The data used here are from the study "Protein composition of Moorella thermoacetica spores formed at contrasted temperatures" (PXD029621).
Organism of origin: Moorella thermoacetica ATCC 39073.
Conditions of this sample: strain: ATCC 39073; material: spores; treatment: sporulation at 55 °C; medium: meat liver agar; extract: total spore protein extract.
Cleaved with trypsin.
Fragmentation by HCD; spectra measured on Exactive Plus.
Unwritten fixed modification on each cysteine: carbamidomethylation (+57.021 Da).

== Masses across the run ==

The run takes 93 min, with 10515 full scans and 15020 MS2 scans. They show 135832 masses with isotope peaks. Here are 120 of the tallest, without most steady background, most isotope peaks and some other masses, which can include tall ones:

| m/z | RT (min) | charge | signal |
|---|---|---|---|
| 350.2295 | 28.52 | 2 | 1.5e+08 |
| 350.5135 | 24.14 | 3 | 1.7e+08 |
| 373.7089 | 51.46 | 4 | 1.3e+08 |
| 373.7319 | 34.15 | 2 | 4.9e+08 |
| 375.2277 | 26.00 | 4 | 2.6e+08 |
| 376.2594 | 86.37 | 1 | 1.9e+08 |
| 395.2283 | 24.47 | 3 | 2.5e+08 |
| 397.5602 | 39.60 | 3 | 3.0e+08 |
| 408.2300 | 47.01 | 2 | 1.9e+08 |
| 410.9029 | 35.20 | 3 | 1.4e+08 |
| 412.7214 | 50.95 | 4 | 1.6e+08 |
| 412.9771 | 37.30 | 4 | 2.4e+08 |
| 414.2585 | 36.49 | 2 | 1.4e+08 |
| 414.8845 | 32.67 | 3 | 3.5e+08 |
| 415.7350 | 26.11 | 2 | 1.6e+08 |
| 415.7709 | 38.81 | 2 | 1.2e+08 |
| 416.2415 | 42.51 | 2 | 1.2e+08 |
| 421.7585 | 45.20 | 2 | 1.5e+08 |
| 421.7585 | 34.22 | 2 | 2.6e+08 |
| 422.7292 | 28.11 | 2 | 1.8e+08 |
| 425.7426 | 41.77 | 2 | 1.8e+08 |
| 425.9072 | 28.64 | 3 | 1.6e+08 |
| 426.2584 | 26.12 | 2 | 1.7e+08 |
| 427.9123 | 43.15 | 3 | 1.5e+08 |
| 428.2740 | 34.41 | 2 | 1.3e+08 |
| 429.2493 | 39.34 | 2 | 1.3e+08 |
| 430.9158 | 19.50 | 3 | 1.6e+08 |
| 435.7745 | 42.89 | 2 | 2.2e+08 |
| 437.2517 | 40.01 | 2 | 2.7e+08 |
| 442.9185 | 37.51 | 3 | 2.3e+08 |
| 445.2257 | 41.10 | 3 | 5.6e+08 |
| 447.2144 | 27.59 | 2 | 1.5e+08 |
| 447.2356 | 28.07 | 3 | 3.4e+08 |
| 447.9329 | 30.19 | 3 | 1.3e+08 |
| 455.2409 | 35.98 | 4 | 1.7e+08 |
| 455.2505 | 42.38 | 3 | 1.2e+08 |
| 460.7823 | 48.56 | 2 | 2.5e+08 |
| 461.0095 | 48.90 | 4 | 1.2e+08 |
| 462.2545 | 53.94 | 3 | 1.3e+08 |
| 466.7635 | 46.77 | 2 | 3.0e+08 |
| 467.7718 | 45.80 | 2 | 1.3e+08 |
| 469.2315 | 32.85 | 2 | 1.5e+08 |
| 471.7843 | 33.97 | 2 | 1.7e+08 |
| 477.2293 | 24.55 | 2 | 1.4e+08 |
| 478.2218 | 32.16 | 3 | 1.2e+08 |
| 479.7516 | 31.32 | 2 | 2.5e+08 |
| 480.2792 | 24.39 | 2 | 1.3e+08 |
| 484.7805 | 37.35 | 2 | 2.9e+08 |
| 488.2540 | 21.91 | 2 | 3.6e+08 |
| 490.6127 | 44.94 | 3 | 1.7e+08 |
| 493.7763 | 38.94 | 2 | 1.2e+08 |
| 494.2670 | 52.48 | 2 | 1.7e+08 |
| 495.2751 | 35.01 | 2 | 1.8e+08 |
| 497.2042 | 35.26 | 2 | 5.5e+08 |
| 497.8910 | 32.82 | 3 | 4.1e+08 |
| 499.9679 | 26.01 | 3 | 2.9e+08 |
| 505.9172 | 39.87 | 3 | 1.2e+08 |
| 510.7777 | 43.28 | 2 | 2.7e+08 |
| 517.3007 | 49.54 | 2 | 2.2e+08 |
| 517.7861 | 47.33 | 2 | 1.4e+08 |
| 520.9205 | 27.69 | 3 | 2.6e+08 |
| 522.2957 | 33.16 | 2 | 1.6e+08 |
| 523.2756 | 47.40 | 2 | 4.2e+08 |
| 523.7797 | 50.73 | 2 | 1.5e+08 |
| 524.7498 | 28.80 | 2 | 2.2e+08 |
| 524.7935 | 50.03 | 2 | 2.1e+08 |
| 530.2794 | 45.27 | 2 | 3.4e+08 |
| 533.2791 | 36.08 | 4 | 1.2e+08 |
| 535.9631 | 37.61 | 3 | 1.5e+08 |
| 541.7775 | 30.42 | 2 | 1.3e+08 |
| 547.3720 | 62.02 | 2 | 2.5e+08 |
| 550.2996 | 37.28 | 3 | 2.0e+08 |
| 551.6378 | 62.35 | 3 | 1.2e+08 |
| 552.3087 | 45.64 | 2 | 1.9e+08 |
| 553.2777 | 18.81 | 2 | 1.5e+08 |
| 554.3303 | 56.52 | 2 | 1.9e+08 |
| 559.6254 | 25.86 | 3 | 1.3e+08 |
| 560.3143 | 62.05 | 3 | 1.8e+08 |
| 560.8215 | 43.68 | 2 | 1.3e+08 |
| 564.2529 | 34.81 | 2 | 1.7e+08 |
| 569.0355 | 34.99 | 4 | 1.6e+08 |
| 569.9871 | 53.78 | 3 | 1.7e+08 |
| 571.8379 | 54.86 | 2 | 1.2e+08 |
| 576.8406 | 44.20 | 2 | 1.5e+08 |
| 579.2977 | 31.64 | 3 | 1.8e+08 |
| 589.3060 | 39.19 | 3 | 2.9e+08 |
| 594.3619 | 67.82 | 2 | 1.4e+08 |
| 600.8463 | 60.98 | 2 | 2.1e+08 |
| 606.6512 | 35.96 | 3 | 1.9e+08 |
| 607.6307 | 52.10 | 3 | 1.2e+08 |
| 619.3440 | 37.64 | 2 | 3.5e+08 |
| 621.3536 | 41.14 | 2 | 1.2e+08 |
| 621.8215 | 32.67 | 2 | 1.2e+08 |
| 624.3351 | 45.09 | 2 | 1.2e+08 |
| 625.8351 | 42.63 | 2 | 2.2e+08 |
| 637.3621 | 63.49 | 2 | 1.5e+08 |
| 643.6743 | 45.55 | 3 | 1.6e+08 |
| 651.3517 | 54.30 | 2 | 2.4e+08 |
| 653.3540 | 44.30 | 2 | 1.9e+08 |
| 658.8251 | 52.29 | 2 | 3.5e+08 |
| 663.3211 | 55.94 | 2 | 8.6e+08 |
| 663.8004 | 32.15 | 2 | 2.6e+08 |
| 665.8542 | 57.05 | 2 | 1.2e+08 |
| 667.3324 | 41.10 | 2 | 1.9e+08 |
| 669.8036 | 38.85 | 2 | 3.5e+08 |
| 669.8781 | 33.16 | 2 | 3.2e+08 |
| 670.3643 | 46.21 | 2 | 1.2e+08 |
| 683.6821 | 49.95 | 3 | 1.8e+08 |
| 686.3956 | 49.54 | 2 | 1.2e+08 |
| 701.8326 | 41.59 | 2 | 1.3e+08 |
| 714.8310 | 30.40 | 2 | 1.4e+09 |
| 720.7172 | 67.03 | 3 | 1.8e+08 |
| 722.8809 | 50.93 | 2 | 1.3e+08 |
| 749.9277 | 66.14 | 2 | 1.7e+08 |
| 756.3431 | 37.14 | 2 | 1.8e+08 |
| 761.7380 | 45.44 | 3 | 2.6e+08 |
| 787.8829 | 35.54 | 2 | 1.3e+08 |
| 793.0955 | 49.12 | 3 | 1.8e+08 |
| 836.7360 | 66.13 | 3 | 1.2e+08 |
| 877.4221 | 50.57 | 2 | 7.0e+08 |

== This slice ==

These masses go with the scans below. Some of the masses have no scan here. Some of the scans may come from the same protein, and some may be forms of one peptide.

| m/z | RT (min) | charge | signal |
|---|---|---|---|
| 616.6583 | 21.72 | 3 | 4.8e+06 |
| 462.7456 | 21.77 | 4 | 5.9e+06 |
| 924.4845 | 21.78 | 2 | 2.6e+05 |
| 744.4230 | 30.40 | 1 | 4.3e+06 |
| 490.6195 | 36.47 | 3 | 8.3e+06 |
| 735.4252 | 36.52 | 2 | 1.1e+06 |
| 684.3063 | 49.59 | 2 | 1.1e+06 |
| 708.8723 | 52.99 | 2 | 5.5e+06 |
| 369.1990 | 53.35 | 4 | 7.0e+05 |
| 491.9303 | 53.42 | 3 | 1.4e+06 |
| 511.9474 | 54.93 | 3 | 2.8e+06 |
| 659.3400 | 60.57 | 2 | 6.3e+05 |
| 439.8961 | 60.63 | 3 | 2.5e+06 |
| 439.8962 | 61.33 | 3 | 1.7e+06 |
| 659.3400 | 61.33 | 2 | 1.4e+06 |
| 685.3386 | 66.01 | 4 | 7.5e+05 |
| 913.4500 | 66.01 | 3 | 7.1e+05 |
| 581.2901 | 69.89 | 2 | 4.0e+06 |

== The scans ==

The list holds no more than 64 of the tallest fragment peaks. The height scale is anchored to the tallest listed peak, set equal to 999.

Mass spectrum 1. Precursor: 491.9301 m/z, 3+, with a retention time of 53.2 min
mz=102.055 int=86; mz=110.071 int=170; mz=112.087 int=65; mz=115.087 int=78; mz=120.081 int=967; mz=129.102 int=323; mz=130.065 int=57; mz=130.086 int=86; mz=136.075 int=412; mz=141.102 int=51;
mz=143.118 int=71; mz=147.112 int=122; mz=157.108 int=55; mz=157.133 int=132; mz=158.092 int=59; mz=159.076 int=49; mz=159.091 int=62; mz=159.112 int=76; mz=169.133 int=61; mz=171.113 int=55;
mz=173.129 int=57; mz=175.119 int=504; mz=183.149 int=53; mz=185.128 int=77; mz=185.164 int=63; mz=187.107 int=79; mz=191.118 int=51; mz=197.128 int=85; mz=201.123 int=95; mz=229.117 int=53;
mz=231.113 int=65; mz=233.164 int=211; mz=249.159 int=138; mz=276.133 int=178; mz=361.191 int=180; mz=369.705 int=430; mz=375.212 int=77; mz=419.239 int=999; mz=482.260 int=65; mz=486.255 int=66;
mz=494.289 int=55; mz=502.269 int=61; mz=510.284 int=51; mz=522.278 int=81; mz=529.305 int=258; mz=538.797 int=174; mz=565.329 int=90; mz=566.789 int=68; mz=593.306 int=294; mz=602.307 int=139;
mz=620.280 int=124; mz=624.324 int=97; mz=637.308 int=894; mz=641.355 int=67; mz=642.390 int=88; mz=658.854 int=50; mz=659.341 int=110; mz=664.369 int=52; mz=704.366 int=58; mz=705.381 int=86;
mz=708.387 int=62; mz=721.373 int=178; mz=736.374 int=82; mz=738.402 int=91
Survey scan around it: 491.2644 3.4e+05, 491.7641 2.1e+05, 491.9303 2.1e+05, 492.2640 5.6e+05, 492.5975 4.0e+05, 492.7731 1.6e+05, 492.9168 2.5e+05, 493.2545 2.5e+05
ID: RAFFDVPFYRR
Confidence in the match: 0.99
Annotated peaks: 419.239 y6^2 | 120.081 immonium F | 637.308 b5 | 175.119 y1 | 369.705 y5^2 | 136.075 immonium Y | 361.191 y5-NH3^2 | 721.373 y5-NH3 | 620.280 b5-NH3 | 659.341 y10^2 | 624.324 y4-NH3 | 738.402 y5 | 197.128 int. VP | 736.374 b6 | 522.278 b4 | 375.212 b3 | 641.355 y4 | 486.255 prec-NH3^3 | 112.087 immonium R-NH3 | 169.133 int. VP-CO | 158.092 y1-NH3 | 157.108 y1-H2O | 494.289 y3

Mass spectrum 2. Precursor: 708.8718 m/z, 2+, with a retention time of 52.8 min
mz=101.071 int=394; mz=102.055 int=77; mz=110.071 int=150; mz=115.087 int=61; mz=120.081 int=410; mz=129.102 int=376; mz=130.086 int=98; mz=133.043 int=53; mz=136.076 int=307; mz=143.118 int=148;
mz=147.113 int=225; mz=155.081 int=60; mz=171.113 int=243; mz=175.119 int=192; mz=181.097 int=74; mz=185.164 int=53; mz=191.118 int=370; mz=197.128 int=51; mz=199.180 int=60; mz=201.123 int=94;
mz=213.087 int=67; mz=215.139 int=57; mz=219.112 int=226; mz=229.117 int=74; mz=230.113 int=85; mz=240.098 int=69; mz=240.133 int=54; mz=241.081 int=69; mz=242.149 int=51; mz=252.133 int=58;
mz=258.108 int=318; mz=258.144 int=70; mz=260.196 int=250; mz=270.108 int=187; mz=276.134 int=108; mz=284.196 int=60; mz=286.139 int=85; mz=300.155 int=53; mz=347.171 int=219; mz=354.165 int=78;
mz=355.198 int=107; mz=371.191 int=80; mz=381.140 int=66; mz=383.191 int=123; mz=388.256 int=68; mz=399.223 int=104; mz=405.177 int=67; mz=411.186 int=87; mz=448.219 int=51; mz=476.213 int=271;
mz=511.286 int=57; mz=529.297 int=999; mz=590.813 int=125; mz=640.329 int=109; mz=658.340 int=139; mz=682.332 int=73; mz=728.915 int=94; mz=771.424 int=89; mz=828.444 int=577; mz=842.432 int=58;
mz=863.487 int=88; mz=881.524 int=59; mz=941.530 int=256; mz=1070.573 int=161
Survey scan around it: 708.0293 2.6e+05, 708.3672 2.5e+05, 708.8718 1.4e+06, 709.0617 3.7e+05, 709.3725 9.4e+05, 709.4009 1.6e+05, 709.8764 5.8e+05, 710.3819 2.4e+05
ID: AFQEIGLEPGDIK
Confidence in the match: 0.99
Annotated peaks: 529.297 y5 | 828.444 y8 | 120.081 immonium F | 101.071 immonium Q | 129.102 y1-H2O | 191.118 a2 | 258.108 int. QE | 476.213 b4 | 941.530 y9 | 260.196 y2 | 171.113 int. IG | 219.112 b2 | 147.113 y1 | 347.171 b3 | 270.108 int. PGD | 1070.573 y10 | 143.118 int. IG-CO | 658.340 y6 | 590.813 y11-H2O^2 | 383.191 int. PGDI | 640.329 y6-H2O | 276.134 int. FQ | 130.086 y1-NH3 | 201.123 int. DI-CO | 771.424 y7 | 230.113 int. QE-CO | 286.139 int. GDI | 371.191 int. QEI | 102.055 immonium E | 229.117 int. DI | 240.098 int. QE-H2O | 405.177 int. FQE | 284.196 int. IGL | 155.081 int. PG | 511.286 y5-H2O | 300.155 int. EIG | 448.219 a4

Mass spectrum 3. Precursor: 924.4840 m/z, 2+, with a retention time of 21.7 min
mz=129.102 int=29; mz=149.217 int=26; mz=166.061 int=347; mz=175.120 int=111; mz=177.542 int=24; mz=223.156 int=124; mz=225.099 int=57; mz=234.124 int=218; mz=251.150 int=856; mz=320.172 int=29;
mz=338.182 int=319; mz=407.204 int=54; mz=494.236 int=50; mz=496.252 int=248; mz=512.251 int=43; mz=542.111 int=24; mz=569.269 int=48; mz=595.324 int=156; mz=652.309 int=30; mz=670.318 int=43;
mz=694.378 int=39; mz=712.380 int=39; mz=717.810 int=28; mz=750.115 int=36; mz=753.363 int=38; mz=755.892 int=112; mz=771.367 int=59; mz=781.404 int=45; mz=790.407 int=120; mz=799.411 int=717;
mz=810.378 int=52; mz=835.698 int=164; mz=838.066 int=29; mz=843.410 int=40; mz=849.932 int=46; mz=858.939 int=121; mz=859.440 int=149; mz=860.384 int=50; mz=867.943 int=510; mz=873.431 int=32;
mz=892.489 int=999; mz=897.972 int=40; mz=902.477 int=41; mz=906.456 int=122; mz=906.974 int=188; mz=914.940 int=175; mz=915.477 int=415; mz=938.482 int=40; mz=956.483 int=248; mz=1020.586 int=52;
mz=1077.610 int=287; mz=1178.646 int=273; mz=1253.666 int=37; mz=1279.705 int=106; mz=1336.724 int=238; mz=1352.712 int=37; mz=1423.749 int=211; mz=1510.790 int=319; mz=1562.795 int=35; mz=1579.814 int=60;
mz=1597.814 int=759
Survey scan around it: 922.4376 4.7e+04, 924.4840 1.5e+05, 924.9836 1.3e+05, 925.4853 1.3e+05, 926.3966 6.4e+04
ID: IHSSSGTTGKPTVVGYTR
Confidence in the match: 0.99
Annotated peaks: 892.489 y8 | 251.150 b2 | 1597.814 y16 | 799.411 y16^2 | 867.943 y17^2 | 915.477 prec-H2O^2 | 338.182 b3 | 1510.790 y15 | 1077.610 y10 | 1178.646 y11 | 956.483 b10 | 496.252 y4 | 1336.724 y13 | 1423.749 y14 | 595.324 y5 | 859.440 y17-NH3^2 | 223.156 a2 | 858.939 y17-H2O^2 | 790.407 y16-H2O^2 | 755.892 y15^2 | 175.120 y1 | 1279.705 y12 | 1579.814 y16-H2O | 771.367 b8 | 225.099 int. HS | 407.204 b4-H2O | 1020.586 y9 | 810.378 b9-H2O | 494.236 b5-H2O | 569.269 b6 | 512.251 b5 | 670.318 b7 | 938.482 b10-H2O | 694.378 y6 | 712.380 y14^2 | 753.363 b8-H2O | 1352.712 b14 | 1253.666 b13 | 652.309 b7-H2O | 320.172 b3-H2O

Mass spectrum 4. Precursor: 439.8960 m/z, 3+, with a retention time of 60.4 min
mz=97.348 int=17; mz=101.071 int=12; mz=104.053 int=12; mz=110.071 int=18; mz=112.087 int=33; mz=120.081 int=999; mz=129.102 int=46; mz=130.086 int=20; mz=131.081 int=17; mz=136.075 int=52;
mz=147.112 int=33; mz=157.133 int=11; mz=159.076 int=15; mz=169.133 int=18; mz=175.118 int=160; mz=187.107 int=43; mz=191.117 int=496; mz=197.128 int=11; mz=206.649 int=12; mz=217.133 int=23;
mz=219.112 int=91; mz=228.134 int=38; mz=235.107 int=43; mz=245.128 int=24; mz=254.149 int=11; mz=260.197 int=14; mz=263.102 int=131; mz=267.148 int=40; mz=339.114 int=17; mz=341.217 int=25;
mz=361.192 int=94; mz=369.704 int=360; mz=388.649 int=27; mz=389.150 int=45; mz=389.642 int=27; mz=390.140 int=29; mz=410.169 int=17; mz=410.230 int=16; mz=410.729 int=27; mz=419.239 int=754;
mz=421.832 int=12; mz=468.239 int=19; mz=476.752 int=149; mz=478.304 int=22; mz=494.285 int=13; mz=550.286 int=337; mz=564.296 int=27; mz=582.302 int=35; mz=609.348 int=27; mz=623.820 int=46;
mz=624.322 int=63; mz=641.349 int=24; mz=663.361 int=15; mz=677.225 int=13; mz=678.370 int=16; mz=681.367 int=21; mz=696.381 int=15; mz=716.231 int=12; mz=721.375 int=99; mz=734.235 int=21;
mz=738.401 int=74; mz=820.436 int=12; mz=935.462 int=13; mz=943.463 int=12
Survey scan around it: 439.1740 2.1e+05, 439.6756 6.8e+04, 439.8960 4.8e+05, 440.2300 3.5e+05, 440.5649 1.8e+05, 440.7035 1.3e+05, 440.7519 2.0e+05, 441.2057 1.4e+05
Relative to scan 1, the neutral mass is about 156.10 Da lighter. Shared peaks include scan 1's y1, y3, y4, y5, y5^2 and y6^2. Moved by the same mass: that scan's b3 to 219.112 (b2 here).
ID: AFFDVPFYRR
Confidence in the match: 0.99
Annotated peaks: 120.081 immonium F | 419.239 y6^2 | 191.117 a2 | 369.704 y5^2 | 550.286 y8^2 | 175.118 y1 | 476.752 y7^2 | 263.102 int. FD | 721.375 y5-NH3 | 361.192 y5-NH3^2 | 219.112 b2 | 738.401 y5 | 624.322 y4-NH3 | 136.075 immonium Y | 623.820 y9^2 | 235.107 int. FD-CO | 112.087 immonium R-NH3 | 410.729 y6-NH3^2 | 641.349 y4 | 245.128 int. PF | 217.133 int. PF-CO | 468.239 y7-NH3^2 | 169.133 int. VP-CO | 410.169 int. FFD | 494.285 y3 | 935.462 y7-NH3 | 820.436 y6-NH3 | 197.128 int. VP

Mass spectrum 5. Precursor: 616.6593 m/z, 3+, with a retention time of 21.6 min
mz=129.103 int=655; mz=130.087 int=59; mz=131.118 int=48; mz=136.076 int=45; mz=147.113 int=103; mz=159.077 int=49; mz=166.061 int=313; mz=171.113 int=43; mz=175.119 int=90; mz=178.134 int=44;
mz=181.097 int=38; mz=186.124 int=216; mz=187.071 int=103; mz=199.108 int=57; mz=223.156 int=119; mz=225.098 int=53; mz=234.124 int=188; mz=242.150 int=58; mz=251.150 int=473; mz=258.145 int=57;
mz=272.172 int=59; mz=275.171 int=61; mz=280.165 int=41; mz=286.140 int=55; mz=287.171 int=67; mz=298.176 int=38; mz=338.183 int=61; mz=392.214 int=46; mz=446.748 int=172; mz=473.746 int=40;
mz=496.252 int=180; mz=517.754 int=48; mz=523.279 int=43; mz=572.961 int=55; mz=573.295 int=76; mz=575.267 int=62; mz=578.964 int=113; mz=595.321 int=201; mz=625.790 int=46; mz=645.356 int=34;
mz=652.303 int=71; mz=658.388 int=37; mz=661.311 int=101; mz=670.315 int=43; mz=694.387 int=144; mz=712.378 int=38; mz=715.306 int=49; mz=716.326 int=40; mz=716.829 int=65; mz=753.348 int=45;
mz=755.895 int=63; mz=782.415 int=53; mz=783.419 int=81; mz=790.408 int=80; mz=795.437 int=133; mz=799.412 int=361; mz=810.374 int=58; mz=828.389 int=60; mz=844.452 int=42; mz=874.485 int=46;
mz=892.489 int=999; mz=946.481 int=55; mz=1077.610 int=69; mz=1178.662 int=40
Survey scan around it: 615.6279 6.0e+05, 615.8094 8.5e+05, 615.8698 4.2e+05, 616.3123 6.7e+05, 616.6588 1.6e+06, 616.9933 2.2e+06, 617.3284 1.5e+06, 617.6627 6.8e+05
The same neutral mass as scan 3, in a different charge state and at about the same time. Shared peaks include that scan's y5, y6, y8, y10, y11, y14^2, y15^2 and y16^2.
ID: IHSSSGTTGKPTVVGYTR
Confidence in the match: 0.99
Annotated peaks: 892.489 y8 | 251.150 b2 | 799.412 y16^2 | 186.124 int. GK | 595.321 y5 | 496.252 y4 | 446.748 y8^2 | 694.387 y6 | 795.437 y7 | 223.156 a2 | 578.964 y17^3 | 175.119 y1 | 790.408 y16-H2O^2 | 652.303 b7-H2O | 1077.610 y10 | 287.171 int. TGK | 755.895 y15^2 | 338.183 b3 | 828.389 b9 | 810.374 b9-H2O | 199.108 int. PT | 225.098 int. HS | 159.077 int. GT | 874.485 y8-H2O | 136.076 immonium Y | 753.348 b8-H2O | 171.113 int. PT-CO | 670.315 b7 | 280.165 int. PTV-H2O | 1178.662 y11 | 712.378 y14^2 | 181.097 int. PT-H2O | 298.176 int. PTV
Likely co-fragmented peptide: GEVYHQIEGAK/2 at m/z 615.81, with 147.113 y1 | 187.071 b2 | 275.171 y3 | 286.140 b3 | 645.356 y6 | 782.415 y7

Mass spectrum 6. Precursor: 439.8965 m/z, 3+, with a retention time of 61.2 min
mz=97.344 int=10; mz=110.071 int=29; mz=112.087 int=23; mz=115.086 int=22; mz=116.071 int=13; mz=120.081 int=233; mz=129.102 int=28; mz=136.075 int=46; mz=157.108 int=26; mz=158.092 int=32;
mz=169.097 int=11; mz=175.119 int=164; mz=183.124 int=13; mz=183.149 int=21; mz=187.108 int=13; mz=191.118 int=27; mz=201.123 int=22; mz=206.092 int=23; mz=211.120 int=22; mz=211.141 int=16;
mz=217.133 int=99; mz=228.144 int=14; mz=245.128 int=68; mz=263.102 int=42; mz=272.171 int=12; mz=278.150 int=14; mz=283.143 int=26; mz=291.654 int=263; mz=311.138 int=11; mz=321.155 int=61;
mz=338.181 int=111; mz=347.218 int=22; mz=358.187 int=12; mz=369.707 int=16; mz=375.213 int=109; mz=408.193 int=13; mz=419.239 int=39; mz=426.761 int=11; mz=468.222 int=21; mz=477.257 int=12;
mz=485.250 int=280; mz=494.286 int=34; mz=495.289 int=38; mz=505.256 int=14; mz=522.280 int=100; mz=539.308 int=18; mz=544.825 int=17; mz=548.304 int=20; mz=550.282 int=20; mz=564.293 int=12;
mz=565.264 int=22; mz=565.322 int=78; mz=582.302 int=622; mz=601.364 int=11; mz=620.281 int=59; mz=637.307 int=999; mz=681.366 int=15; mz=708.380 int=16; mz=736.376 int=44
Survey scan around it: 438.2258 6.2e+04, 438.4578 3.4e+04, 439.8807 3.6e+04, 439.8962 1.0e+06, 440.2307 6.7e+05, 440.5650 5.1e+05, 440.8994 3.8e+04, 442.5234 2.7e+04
Against scan 1, this peptide measures about 156.10 Da lighter. Shared peaks include scan 1's b3, b4, b5, b6 and y1. Shifted by that mass, divided by the ion's charge: scan 1's y3 to 338.181 (y2 here), y4 to 485.250 (y3 here), y5 to 582.302 (y4 here), y5^2 to 291.654 (y4^2 here).
ID: RAFFDVPFYR
Confidence in the match: 0.99
Annotated peaks: 637.307 b5 | 582.302 y4 | 485.250 y3 | 291.654 y4^2 | 120.081 immonium F | 175.119 y1 | 338.181 y2 | 375.213 b3 | 522.280 b4 | 217.133 int. PF-CO | 245.128 int. PF | 321.155 y2-NH3 | 620.281 b5-NH3 | 136.075 immonium Y | 736.376 b6 | 263.102 int. FD | 494.286 a4 | 158.092 y1-NH3 | 157.108 y1-H2O | 283.143 y4-NH3^2 | 112.087 immonium R-NH3 | 347.218 a3 | 211.120 b2-NH3 | 468.222 y3-NH3 | 708.380 a6 | 681.366 y5 | 228.144 b2 | 505.256 b4-NH3 | 408.193 int. PFY | 564.293 y4-H2O | 358.187 b3-NH3 | 311.138 int. FY

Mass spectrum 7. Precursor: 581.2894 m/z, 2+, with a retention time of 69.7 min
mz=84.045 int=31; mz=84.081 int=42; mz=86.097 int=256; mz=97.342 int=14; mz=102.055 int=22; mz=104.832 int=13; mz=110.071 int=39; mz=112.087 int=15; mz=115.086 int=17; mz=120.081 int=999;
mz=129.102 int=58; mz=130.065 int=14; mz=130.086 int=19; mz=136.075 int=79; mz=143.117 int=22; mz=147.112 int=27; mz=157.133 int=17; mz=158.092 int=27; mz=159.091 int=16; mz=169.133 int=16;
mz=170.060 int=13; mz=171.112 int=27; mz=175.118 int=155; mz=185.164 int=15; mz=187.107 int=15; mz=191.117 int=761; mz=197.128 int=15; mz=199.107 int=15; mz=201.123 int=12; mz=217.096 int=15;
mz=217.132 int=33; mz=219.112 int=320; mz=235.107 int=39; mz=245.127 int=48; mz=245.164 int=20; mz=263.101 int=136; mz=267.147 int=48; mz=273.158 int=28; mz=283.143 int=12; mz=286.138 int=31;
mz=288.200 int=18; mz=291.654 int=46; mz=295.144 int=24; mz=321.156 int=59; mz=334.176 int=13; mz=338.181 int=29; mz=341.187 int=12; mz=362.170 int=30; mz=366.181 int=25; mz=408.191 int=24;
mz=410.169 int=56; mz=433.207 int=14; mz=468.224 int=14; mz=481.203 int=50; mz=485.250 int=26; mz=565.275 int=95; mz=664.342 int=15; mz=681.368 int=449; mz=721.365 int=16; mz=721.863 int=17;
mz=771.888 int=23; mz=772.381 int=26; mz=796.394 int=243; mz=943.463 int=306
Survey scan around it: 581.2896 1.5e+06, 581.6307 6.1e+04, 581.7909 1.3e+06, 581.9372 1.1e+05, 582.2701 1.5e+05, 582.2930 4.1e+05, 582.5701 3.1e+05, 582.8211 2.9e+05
Relative to scan 4, the neutral mass is about 156.10 Da lighter. The peaks in common include that scan's b2 and y1. Shifted by that mass, divided by the ion's charge: that scan's y3 to 338.181 (y2 here), y4 to 485.250 (y3 here), y5^2 to 291.654 (y4^2 here), y6^2 to 341.187 (y5^2 here).
ID: AFFDVPFYR
Confidence in the match: 0.99
Annotated peaks: 120.081 immonium F | 191.117 a2 | 681.368 y5 | 219.112 b2 | 943.463 y7 | 796.394 y6 | 175.118 y1 | 263.101 int. FD | 565.275 y4-NH3 | 136.075 immonium Y | 321.156 y2-NH3 | 410.169 int. FFD | 481.203 b4 | 267.147 int. FF-CO | 245.127 int. PF | 291.654 y4^2 | 235.107 int. FD-CO | 217.132 int. PF-CO | 362.170 int. FDV | 338.181 y2 | 158.092 y1-NH3 | 485.250 y3 | 366.181 b3 | 295.144 int. FF | 408.191 int. PFY | 169.133 int. VP-CO | 197.128 int. VP | 112.087 immonium R-NH3 | 664.342 y5-NH3 | 468.224 y3-NH3 | 341.187 y5^2 | 283.143 y4-NH3^2

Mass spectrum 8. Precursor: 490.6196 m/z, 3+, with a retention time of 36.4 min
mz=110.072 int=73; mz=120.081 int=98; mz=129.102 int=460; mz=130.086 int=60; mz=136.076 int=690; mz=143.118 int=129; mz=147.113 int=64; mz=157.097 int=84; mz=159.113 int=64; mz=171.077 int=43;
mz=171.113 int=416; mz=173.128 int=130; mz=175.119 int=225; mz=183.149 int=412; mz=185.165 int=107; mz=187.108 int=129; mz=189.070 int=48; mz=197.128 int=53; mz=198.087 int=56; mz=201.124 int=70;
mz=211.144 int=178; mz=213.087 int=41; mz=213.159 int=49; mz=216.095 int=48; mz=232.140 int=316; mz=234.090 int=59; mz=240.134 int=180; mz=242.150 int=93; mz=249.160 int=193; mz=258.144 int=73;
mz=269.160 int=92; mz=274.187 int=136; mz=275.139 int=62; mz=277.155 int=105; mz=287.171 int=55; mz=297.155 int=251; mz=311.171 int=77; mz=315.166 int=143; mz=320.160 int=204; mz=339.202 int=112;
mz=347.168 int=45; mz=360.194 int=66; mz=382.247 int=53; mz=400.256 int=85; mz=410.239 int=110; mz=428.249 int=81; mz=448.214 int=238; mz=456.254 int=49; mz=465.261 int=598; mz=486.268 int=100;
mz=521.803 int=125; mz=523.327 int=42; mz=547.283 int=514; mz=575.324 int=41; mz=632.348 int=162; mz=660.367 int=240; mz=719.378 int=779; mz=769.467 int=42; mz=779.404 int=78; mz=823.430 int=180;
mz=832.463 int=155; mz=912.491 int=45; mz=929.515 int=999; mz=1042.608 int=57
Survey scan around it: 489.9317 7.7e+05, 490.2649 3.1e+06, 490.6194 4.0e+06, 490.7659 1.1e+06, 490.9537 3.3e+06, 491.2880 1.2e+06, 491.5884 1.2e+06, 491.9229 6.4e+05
ID: LGASVIPISGGNTKR
Confidence in the match: 0.99
Annotated peaks: 929.515 y9 | 719.378 y7 | 465.261 y9^2 | 171.113 b2 | 175.119 y1 | 240.134 int. ASV-H2O | 632.348 y6 | 832.463 y8 | 315.166 int. GASV | 143.118 a2 | 521.803 y10^2 | 410.239 b5-H2O | 242.150 b3 | 400.256 a5 | 428.249 b5 | 311.171 b4-H2O | 258.144 int. ASV | 360.194 y7^2 | 1042.608 y10 | 198.087 int. GAS-H2O | 456.254 y9-H2O^2 | 216.095 int. GAS | 912.491 y9-NH3 | 523.327 b6-H2O | 575.324 y5

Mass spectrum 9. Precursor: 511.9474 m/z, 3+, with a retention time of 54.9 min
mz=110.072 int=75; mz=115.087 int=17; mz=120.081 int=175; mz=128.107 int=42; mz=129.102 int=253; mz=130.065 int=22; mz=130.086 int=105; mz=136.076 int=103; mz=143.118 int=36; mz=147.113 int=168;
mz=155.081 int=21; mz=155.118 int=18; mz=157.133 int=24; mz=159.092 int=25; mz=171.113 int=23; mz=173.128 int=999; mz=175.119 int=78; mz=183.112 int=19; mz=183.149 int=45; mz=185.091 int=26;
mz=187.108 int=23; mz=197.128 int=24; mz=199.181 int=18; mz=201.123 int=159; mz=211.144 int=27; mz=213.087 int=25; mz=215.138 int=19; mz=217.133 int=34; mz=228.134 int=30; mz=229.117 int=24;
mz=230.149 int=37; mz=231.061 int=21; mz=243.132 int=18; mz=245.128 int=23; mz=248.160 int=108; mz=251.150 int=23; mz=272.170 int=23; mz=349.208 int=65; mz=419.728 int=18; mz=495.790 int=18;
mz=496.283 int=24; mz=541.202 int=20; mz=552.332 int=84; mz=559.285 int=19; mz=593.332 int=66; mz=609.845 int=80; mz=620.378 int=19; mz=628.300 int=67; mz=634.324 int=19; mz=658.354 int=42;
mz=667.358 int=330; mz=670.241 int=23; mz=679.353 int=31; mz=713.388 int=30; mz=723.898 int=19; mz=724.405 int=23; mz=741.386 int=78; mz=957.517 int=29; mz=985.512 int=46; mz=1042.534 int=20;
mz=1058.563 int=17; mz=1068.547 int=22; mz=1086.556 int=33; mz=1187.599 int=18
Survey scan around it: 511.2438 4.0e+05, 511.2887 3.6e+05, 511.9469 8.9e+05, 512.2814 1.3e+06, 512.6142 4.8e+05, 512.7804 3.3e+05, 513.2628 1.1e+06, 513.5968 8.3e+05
ID: SLDDLQRLPFTTK
Confidence in the match: 0.99
Annotated peaks: 173.128 a2 | 667.358 y11^2 | 129.102 y1-H2O | 120.081 immonium F | 147.113 y1 | 201.123 b2 | 248.160 y2 | 130.086 y1-NH3 | 552.332 y9^2 | 609.845 y10^2 | 593.332 y5 | 349.208 y3 | 183.149 int. LP-CO | 658.354 y11-H2O^2 | 230.149 y2-H2O | 217.133 int. PF-CO | 211.144 int. LP | 229.117 int. LD | 245.128 int. PF | 724.405 y12^2 13C | 231.061 int. DD | 183.112 b2-H2O | 723.898 y12^2 | 495.790 y8^2

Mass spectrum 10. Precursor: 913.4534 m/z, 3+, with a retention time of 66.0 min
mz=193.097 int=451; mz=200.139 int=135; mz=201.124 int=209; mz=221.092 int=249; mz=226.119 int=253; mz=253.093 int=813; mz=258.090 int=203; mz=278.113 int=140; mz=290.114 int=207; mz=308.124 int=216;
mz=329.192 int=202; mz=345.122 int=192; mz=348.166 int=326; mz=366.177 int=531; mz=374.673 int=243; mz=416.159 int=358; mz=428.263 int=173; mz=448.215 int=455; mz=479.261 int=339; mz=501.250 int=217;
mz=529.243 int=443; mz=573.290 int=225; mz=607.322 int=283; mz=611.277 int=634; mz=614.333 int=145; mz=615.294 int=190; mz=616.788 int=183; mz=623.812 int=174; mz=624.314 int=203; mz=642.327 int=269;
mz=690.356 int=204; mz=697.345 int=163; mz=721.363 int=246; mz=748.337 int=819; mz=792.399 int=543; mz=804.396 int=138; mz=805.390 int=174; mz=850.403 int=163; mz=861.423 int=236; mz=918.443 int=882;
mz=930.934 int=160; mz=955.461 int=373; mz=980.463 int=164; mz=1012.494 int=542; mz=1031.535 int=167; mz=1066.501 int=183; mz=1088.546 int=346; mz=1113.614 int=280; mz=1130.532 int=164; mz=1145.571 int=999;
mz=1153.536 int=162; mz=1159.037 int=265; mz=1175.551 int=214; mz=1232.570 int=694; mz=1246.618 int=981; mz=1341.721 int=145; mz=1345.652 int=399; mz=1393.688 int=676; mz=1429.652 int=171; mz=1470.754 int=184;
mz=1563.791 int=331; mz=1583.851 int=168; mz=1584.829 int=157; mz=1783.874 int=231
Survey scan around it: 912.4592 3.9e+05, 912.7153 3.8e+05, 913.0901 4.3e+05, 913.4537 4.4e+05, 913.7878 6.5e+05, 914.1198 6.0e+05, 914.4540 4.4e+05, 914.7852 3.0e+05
ID: HDIIQNAYGYGLFTGGLGIHYGSER
Confidence in the match: 0.99
Annotated peaks: 1145.571 y11 | 1246.618 y12 | 918.443 y8 | 748.337 y6 | 253.093 b2 | 1232.570 b11 | 1393.688 y13 | 611.277 y5 | 792.399 b7 | 366.177 b3 | 448.215 y4 | 193.097 int. YG-CO | 1345.652 b12 | 955.461 b8 | 1088.546 y10 | 479.261 b4 | 1563.791 y15 | 348.166 b3-H2O | 607.322 b5 | 221.092 int. YG | 721.363 b6 | 374.673 y6^2 | 861.423 y7 | 1783.874 y17 | 573.290 y11^2 | 308.124 int. YGS | 1175.551 b10 | 290.114 int. YGS-H2O | 624.314 y12^2 13C | 615.294 y12-NH3^2 | 616.788 b11^2 | 623.812 y12^2 | 1031.535 y9 | 697.345 y13^2 | 278.113 int. GYG

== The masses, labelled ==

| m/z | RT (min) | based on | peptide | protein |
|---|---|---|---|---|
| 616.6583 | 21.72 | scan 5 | IHSSSGTTGKPTVVGYTR | Phenylacetate-coenzyme A ligase (Q2RL46) |
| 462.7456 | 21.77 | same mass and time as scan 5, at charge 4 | IHSSSGTTGKPTVVGYTR | Phenylacetate-coenzyme A ligase (Q2RL46) |
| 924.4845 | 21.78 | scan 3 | IHSSSGTTGKPTVVGYTR | Phenylacetate-coenzyme A ligase (Q2RL46) |
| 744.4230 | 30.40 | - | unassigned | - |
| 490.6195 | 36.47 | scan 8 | LGASVIPISGGNTKR | Phenylacetate-coenzyme A ligase (Q2RL46) |
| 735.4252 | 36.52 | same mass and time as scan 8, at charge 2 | LGASVIPISGGNTKR | Phenylacetate-coenzyme A ligase (Q2RL46) |
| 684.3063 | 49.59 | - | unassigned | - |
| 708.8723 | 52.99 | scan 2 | AFQEIGLEPGDIK | Phenylacetate-coenzyme A ligase (Q2RL46) |
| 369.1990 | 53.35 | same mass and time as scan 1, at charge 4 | RAFFDVPFYRR | Phenylacetate-coenzyme A ligase (Q2RL46) |
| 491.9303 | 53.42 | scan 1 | RAFFDVPFYRR | Phenylacetate-coenzyme A ligase (Q2RL46) |
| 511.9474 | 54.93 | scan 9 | SLDDLQRLPFTTK | Phenylacetate-coenzyme A ligase (Q2RL46) |
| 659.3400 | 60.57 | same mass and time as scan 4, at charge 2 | AFFDVPFYRR | Phenylacetate-coenzyme A ligase (Q2RL46) |
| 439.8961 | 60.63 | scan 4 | AFFDVPFYRR | Phenylacetate-coenzyme A ligase (Q2RL46) |
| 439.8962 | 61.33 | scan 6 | RAFFDVPFYR | Phenylacetate-coenzyme A ligase (Q2RL46) |
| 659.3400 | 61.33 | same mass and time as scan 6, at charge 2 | RAFFDVPFYR | Phenylacetate-coenzyme A ligase (Q2RL46) |
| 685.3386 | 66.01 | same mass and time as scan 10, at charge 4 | HDIIQNAYGYGLFTGGLGIHYGSER | Phenylacetate-coenzyme A ligase (Q2RL46) |
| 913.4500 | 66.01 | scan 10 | HDIIQNAYGYGLFTGGLGIHYGSER | Phenylacetate-coenzyme A ligase (Q2RL46) |
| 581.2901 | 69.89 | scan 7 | AFFDVPFYR | Phenylacetate-coenzyme A ligase (Q2RL46) |

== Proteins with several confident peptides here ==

- Scans 1, 2, 3, 4, 5, 6, 7, 8, 9 and 10: 9 peptides of Phenylacetate-coenzyme A ligase (Moth_0513, Q2RL46). These scans cover residues 29-65, 87-104 and 126-165 of its 432 residues.